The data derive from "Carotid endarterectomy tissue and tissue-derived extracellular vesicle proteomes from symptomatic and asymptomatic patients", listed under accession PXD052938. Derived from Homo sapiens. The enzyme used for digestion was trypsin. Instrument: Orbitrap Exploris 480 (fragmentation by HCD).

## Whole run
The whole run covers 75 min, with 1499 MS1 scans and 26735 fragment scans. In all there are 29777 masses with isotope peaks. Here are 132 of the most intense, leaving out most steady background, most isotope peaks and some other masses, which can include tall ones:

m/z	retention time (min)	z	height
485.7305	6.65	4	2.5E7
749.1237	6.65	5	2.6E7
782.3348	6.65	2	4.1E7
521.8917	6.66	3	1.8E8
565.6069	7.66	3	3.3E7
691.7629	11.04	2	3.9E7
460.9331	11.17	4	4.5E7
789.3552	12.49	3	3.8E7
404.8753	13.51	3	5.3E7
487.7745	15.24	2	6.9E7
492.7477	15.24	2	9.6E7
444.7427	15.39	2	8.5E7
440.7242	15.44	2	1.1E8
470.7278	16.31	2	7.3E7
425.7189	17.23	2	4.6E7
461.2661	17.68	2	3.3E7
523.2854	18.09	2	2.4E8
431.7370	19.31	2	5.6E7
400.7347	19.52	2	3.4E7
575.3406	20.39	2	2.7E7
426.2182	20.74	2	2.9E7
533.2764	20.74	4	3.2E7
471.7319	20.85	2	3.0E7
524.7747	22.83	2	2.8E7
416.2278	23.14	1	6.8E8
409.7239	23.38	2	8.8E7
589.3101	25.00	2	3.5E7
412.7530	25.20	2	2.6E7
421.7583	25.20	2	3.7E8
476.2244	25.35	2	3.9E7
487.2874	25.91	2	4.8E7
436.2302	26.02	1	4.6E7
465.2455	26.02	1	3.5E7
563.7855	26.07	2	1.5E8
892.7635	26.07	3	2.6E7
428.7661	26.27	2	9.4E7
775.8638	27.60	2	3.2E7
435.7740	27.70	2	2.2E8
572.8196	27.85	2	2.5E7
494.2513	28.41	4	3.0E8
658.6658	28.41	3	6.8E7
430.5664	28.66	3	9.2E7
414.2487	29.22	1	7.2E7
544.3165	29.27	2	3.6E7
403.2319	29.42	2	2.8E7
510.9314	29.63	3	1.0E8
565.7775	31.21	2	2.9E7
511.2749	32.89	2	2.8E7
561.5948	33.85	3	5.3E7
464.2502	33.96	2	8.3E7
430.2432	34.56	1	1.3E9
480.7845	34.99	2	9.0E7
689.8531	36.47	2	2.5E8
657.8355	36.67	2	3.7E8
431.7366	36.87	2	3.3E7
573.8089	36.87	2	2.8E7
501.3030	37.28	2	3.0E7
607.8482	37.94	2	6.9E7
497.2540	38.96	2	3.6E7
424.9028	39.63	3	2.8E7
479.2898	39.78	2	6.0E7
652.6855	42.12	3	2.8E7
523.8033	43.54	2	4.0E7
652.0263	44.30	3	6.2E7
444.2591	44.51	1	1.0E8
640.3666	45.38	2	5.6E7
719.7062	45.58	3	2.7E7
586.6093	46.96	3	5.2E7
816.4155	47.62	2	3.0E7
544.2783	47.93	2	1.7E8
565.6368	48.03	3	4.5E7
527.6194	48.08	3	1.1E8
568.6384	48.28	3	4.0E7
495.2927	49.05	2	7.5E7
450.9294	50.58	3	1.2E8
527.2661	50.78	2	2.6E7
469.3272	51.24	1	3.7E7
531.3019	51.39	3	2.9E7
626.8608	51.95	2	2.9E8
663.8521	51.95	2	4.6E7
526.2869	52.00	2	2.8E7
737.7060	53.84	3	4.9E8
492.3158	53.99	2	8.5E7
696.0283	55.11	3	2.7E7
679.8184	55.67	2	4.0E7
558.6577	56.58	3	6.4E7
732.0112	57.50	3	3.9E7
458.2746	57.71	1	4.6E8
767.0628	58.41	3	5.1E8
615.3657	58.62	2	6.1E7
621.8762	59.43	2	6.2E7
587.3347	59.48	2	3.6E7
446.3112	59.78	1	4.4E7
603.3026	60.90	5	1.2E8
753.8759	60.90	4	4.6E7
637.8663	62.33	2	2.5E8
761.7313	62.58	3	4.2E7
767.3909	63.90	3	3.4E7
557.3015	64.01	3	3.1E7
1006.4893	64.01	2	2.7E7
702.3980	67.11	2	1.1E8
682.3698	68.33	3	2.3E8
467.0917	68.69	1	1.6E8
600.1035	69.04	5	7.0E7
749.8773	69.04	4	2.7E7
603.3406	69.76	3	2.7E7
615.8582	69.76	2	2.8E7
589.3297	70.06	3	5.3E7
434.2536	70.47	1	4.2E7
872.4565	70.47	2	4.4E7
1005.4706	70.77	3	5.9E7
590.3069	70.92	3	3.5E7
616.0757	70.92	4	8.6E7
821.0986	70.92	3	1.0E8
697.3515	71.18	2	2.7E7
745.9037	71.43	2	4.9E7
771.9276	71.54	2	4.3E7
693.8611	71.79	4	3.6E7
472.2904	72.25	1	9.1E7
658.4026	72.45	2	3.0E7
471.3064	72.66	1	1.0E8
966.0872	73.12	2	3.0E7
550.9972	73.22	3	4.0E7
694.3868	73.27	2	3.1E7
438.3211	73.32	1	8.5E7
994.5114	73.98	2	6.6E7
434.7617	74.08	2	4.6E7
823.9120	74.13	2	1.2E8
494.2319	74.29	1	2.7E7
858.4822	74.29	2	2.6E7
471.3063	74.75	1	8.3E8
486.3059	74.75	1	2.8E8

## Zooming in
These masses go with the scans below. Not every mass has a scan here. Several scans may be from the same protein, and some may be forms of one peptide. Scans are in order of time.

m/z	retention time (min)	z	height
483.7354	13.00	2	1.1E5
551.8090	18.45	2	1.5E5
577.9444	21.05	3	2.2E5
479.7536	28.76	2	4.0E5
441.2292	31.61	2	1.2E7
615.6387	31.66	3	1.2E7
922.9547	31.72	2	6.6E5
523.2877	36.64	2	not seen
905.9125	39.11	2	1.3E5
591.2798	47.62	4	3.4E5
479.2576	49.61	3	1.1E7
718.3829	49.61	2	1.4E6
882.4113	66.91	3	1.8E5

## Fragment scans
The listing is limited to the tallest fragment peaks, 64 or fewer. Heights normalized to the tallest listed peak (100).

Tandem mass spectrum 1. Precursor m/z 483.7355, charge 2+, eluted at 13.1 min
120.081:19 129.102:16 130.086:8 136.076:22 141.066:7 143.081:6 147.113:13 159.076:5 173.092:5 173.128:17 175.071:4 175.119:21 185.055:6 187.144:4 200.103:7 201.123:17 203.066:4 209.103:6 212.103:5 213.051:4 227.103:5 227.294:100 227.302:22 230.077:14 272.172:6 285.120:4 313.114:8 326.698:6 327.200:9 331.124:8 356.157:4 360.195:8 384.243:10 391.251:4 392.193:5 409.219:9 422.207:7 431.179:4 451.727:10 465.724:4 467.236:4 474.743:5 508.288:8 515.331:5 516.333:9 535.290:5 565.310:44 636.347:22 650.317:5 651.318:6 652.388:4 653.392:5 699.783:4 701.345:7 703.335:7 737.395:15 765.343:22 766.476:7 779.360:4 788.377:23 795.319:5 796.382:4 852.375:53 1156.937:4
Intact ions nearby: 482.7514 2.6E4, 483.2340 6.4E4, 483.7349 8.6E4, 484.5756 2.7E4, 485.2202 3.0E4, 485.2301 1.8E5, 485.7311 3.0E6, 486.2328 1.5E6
Marked peaks: y1 (175.12) | y3 (409.22) | y4 (508.29) | y5 (565.31) | y6 (636.35) | y7 (737.40) | b2 (230.08) | b3 (331.12) | y3-NH3 (392.19) | y7-H2O²⁺ (360.20) | b2-NH3 (213.05) | b3-H2O (313.11) | imm(Y) (136.08)
Putative peptide: DNTAGVYAR (firm, 99%)

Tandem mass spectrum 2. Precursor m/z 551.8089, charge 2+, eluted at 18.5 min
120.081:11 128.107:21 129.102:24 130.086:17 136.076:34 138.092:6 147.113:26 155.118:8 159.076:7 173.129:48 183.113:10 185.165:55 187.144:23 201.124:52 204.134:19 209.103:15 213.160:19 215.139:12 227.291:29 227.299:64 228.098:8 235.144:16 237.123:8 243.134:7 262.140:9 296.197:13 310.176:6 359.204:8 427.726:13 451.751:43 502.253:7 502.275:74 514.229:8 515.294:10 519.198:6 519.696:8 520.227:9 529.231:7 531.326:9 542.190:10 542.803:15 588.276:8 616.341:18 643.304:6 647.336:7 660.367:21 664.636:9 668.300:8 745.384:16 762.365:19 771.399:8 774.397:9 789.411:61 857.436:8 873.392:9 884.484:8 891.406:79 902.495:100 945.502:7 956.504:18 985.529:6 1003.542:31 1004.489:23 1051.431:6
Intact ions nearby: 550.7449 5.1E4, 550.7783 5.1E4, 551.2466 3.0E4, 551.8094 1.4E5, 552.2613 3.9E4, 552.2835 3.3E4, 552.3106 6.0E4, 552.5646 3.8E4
Marked peaks: y1 (147.11) | y2 (262.14) | y4 (531.33) | y5 (660.37) | y6 (789.41) | y7 (902.50) | y7²⁺ (451.75) | y8 (1003.54) | y8²⁺ (502.28) | b2 (201.12) | b8 (956.50) | y1-H2O (129.10) | y1-NH3 (130.09) | y6-H2O (771.40) | y7-H2O (884.48) | y8-H2O (985.53) | b2-H2O (183.11) | b3-H2O (296.20) | a2 (173.13) | parent-H2O²⁺ (542.80) | internal TL-CO (187.14) | internal TL (215.14) | internal LE (243.13)
Putative peptide: VTLEERLDK (firm, 99%)
Another precursor seems to contribute: VLEDNSALDK, 2+, precursor 552.28. Ions: b2 (213.16) | y6 (647.34) | y7 (762.37) | y8 (891.41) | y9 (1004.49)

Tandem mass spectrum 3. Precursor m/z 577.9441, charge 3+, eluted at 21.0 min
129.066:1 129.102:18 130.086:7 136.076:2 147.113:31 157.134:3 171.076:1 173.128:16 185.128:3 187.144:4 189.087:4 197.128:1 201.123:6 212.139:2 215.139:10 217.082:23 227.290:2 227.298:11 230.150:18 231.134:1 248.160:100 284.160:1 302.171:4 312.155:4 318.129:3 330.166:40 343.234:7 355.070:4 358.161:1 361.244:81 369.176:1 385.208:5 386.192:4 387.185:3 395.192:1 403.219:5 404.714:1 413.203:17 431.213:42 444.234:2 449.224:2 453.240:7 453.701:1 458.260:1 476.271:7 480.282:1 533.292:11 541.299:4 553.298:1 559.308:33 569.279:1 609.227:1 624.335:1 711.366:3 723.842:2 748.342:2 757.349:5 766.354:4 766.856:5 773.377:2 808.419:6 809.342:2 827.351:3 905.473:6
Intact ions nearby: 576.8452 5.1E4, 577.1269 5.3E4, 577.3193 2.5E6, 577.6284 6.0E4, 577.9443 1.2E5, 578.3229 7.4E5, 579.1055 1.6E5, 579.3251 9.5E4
Marked peaks: y1 (147.11) | y5 (553.30) | y6 (624.34) | y7 (711.37) | y8 (808.42) | y8²⁺ (404.71) | y9 (905.47) | y9²⁺ (453.24) | y15²⁺ (766.35) | b2 (201.12) | b3 (330.17) | b4 (387.19) | b8 (827.35) | y1-H2O (129.10) | y1-NH3 (130.09) | y9-H2O²⁺ (444.23) | y15-H2O²⁺ (757.35) | b3-H2O (312.16) | b4-H2O (369.18) | b8-H2O (809.34) | b9-H2O²⁺ (453.70) | a2 (173.13) | a3 (302.17) | imm(Y) (136.08) | y15²⁺ 13C (766.86)
Putative peptide: SLEGDHSTPPSAYGSVK (firm, 99%)

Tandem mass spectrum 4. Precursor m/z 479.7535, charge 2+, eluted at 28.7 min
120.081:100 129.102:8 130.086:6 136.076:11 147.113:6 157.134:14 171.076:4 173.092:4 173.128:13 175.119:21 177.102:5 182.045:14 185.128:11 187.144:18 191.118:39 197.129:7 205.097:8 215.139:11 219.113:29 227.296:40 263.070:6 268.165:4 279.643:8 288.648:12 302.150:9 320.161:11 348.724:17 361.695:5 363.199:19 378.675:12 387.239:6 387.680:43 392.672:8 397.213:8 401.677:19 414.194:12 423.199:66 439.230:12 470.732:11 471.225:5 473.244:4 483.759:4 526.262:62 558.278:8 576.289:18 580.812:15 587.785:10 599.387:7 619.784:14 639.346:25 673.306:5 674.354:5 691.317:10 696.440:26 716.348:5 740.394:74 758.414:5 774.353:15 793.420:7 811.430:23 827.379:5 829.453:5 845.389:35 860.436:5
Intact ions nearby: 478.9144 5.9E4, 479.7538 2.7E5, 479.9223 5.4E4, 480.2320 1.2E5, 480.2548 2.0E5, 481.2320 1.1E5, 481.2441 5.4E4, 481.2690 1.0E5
Marked peaks: y1 (175.12) | y3 (363.20) | y4 (526.26) | y5 (639.35) | y6 (740.39) | y7 (811.43) | b2 (219.11) | b3 (320.16) | y6-H2O²⁺ (361.70) | y7-H2O (793.42) | y7-H2O²⁺ (397.21) | b3-H2O (302.15) | a2 (191.12) | internal AT (173.09) | internal TL-CO (187.14) | internal TL-H2O (197.13) | internal TL (215.14) | imm(F) (120.08) | imm(Y) (136.08)
Putative peptide: FATLYSTR (firm, 99%)

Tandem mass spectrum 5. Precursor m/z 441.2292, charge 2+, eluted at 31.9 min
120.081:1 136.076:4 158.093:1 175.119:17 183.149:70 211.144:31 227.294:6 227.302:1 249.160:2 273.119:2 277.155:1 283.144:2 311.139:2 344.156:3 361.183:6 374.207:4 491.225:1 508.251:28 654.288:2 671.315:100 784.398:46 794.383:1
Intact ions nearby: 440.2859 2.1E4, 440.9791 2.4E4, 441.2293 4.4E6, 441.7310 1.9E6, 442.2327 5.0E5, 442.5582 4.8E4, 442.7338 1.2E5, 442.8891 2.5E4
Marked peaks: y1 (175.12) | y3 (361.18) | y4 (508.25) | y5 (671.32) | y6 (784.40) | b2 (211.14) | b3 (374.21) | y1-NH3 (158.09) | y2-NH3 (273.12) | y3-NH3 (344.16) | y4-NH3 (491.23) | y5-NH3 (654.29) | a2 (183.15) | internal LY-CO (249.16) | internal LY (277.16) | internal YF-CO (283.14) | internal YF (311.14) | imm(F) (120.08) | imm(Y) (136.08)
Putative peptide: PLYFADR (firm, 99%)

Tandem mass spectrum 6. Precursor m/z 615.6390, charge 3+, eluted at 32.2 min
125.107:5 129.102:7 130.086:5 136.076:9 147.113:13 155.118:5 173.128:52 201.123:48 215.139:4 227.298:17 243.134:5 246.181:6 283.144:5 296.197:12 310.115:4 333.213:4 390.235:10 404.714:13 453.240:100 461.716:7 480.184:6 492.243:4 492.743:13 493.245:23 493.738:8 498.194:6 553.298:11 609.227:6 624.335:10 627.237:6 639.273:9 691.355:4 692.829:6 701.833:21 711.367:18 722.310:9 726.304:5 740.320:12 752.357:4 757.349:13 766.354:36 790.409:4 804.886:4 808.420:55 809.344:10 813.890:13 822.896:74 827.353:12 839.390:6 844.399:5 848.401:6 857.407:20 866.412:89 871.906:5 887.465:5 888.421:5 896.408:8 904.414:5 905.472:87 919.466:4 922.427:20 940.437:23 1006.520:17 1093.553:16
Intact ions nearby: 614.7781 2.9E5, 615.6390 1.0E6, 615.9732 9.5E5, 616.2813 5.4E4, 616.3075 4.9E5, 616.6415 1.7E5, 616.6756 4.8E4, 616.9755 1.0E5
Relative to scan 3, the neutral mass is about 113.08 Da heavier. Recurring here: that scan's y5, y6, y7, y8, y8²⁺, y9, y9²⁺ and y15²⁺. Moved by the same mass: that scan's b8 to 940.44 (b9 here).
Marked peaks: y1 (147.11) | y2 (246.18) | y3 (333.21) | y4 (390.24) | y5 (553.30) | y6 (624.34) | y7 (711.37) | y8 (808.42) | y8²⁺ (404.71) | y9 (905.47) | y9²⁺ (453.24) | y10 (1006.52) | y11 (1093.55) | y14²⁺ (701.83) | y15²⁺ (766.35) | y16²⁺ (822.90) | y17²⁺ (866.41) | b2 (201.12) | b7 (752.36) | b8 (839.39) | b9 (940.44) | y1-H2O (129.10) | y1-NH3 (130.09) | y8-H2O (790.41) | y9-H2O (887.47) | y14-H2O²⁺ (692.83) | y15-H2O²⁺ (757.35) | y16-H2O²⁺ (813.89) | y17-H2O²⁺ (857.41) | b3-H2O (296.20) | b9-H2O (922.43) | b9-H2O²⁺ (461.72) | a2 (173.13) | internal LE-CO (215.14) | internal LE (243.13) | internal GDH (310.12) | imm(Y) (136.08)
Putative peptide: LSLEGDHSTPPSAYGSVK (firm, 99%)

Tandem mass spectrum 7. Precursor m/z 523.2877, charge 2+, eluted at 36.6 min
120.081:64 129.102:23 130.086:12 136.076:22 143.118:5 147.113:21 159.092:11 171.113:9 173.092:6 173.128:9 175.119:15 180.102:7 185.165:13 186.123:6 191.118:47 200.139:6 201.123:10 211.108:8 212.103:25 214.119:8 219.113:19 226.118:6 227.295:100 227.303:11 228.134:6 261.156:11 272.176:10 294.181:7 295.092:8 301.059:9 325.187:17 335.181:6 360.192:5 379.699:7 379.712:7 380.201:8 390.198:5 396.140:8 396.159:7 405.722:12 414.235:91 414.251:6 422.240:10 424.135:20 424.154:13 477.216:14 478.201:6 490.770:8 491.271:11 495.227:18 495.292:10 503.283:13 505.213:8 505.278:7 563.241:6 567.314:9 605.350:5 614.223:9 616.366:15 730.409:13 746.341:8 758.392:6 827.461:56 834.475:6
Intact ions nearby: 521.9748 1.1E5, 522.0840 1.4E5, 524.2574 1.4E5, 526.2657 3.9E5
Marked peaks: y1 (147.11) | y2 (261.16) | y3 (390.20) | y4 (503.28) | y5 (616.37) | y6 (730.41) | y7 (827.46) | y7²⁺ (414.24) | b2 (219.11) | y1-H2O (129.10) | y1-NH3 (130.09) | y7-NH3²⁺ (405.72) | a2 (191.12) | internal PNI (325.19) | internal PNILE (567.31) | imm(F) (120.08)
Putative peptide: FAPNILENK (firm, 99%)

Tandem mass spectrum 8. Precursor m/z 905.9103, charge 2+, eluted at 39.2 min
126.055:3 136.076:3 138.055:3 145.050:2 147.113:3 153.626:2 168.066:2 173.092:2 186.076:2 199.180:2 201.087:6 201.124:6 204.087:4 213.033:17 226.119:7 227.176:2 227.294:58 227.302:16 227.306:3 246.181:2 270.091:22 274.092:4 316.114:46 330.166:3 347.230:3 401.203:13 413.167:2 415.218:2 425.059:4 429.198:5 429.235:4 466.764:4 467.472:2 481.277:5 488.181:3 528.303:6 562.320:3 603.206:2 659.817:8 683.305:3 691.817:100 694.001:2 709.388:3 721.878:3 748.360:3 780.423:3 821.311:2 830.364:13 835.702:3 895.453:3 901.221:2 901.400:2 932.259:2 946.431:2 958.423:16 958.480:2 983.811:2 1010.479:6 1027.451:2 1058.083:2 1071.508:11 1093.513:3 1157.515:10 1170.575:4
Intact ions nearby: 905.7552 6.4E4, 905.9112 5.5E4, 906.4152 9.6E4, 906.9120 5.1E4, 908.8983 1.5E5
Marked peaks: y1 (147.11) | y2 (246.18) | y3 (347.23) | y5 (562.32) | y6 (709.39) | y7 (780.42) | y8 (895.45) | y9 (1010.48) | y10 (1157.52) | y12²⁺ (691.82) | y13²⁺ (748.36) | b2 (201.09) | b3 (316.11) | b4 (429.20) | y10-CH4SO (1093.51) | y12-CH4SO²⁺ (659.82) | y12-NH3²⁺ (683.31) | a2 (173.09) | a4 (401.20) | internal TV (201.12) | internal PQ (226.12) | internal PQM(ox)D (488.18) | internal PQM(ox)DD (603.21)
Putative peptide: AEDIPQM(ox)DDAFSQTVK (firm, 99%)

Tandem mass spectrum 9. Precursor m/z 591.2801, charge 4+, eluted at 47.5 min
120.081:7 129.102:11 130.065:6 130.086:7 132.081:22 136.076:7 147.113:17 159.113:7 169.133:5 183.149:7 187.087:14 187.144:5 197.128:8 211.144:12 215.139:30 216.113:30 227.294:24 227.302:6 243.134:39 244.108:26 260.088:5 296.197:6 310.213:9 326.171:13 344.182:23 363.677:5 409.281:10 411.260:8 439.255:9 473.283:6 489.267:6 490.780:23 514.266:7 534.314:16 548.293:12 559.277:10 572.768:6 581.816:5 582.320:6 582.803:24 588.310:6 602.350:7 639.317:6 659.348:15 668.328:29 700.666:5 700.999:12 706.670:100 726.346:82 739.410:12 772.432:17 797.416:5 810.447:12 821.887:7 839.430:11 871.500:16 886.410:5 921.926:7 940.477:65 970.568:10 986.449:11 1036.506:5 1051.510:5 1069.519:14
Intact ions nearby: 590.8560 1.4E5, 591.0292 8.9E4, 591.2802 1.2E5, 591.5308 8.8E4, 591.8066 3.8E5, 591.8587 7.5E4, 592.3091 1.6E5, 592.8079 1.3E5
Marked peaks: y1 (147.11) | y9²⁺ (559.28) | y16³⁺ (639.32) | y17³⁺ (668.33) | y18³⁺ (706.67) | b2 (244.11) | y1-H2O (129.10) | y1-NH3 (130.09) | y8-H2O (986.45) | a2 (216.11)
Putative peptide: GWDSVDREVAEIRQEDEAEK picked at isotope +1 (fair, 80%)

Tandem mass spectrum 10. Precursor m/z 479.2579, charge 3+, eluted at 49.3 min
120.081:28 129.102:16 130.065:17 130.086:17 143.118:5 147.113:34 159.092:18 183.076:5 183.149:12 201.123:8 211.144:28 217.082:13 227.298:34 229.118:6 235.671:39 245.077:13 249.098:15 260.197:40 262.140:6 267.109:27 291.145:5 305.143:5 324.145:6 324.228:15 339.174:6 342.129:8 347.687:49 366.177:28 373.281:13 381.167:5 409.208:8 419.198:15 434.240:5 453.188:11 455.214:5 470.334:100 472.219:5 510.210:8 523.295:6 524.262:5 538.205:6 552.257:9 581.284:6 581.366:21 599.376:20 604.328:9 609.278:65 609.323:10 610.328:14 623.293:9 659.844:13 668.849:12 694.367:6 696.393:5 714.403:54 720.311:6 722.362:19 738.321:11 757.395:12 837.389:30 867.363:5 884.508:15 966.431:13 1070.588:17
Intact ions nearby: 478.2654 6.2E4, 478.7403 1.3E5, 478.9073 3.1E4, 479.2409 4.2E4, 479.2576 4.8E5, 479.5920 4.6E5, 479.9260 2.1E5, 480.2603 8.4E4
Marked peaks: y1 (147.11) | y2 (260.20) | y3 (373.28) | y4 (470.33) | y4²⁺ (235.67) | y5 (599.38) | y6 (714.40) | y8 (884.51) | y9 (1070.59) | y10²⁺ (604.33) | y11²⁺ (668.85) | b2 (229.12) | b3 (366.18) | b4 (552.26) | b5 (609.28) | b5²⁺ (305.14) | b6 (722.36) | b7 (837.39) | b7²⁺ (419.20) | b8 (966.43) | y1-H2O (129.10) | y1-NH3 (130.09) | y5-H2O (581.37) | y6-H2O (696.39) | y8-NH3²⁺ (434.24) | y11-H2O²⁺ (659.84) | a2 (201.12) | a4 (524.26) | a5 (581.28) | a6 (694.37) | internal PL-CO (183.15) | internal PL (211.14) | internal DE-CO (217.08) | internal DE (245.08) | internal EH-H2O (249.10) | internal EH (267.11) | internal HW (324.15) | internal PLL (324.23) | internal DEP (342.13) | internal HWG (381.17) | internal EHW (453.19) | internal LDEP (455.21) | internal WGLD (472.22) | internal EHWG (510.21) | imm(W) (159.09)
Putative peptide: VEHWGLDEPLLK (firm, 99%)

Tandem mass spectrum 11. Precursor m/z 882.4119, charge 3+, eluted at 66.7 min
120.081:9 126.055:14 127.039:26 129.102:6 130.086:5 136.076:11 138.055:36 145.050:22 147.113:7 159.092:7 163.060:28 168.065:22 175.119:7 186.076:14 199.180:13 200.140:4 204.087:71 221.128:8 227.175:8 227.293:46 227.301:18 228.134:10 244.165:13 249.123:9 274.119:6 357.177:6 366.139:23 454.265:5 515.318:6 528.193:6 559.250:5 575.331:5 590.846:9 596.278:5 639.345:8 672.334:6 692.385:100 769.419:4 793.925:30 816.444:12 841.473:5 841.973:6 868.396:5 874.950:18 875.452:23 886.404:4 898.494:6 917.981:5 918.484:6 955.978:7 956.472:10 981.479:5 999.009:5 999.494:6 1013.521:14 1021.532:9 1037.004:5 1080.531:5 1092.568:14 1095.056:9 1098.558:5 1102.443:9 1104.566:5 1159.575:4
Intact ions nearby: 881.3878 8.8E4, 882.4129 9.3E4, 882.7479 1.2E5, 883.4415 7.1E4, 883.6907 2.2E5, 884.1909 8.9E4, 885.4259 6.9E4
Marked peaks: y1 (175.12) | y4 (575.33) | y10²⁺ (590.85) | b2 (249.12) | a2 (221.13) | HexNAc fragment oxonium (138.06) | HexNAc-2H2O oxonium (168.07) | HexNAc-H2O oxonium (186.08) | HexNAc oxonium (204.09) | HexHexNAc oxonium (366.14) | Hex2HexNAc oxonium (528.19) | Y1²⁺ (816.44) | Y2²⁺ (917.98) | Y3²⁺ (999.01) | imm(F) (120.08) | imm(W) (159.09) | Y2²⁺ 13C (918.48)
Putative peptide: FTPPVVN(HexNAc2Hex5)VTWLR (good, 90%)

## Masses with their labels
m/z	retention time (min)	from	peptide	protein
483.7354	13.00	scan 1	DNTAGVYAR	CDH11
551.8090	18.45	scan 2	VTLEERLDK	C3
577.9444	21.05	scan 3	SLEGDHSTPPSAYGSVK	ANXA2 (or a close relative)
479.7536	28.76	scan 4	FATLYSTR	ENDOD1
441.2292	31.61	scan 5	PLYFADR	ANXA2
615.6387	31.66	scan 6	LSLEGDHSTPPSAYGSVK	ANXA2 (or a close relative)
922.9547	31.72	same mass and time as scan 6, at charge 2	LSLEGDHSTPPSAYGSVK	ANXA2 (or a close relative)
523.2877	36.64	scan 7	FAPNILENK	ENO1
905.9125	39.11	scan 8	AEDIPQM(ox)DDAFSQTVK	MYOF
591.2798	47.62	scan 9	GWDSVDREVAEIRQEDEAEK picked at isotope +1 (uncertain)	SLC2A5, if the peptide is right
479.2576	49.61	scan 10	VEHWGLDEPLLK	HLA-DRA (or a close relative)
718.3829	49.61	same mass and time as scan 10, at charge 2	VEHWGLDEPLLK	HLA-DRA (or a close relative)
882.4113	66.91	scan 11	FTPPVVN(HexNAc2Hex5)VTWLR	HLA-DRA

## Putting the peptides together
- Scans 3, 5 and 6: 3 peptides of Annexin A2 (ANXA2, P07355). These scans cover residues 11-28 and 267-273 of its 339 residues. 2 of the peptides could also come from a close relative.
- Scans 10 and 11: 2 peptides of HLA class II histocompatibility antigen, DR alpha chain (HLA-DRA, P01903). These scans cover residues 137-148 and 190-201 of its 254 residues. 1 of the peptides could also come from a close relative.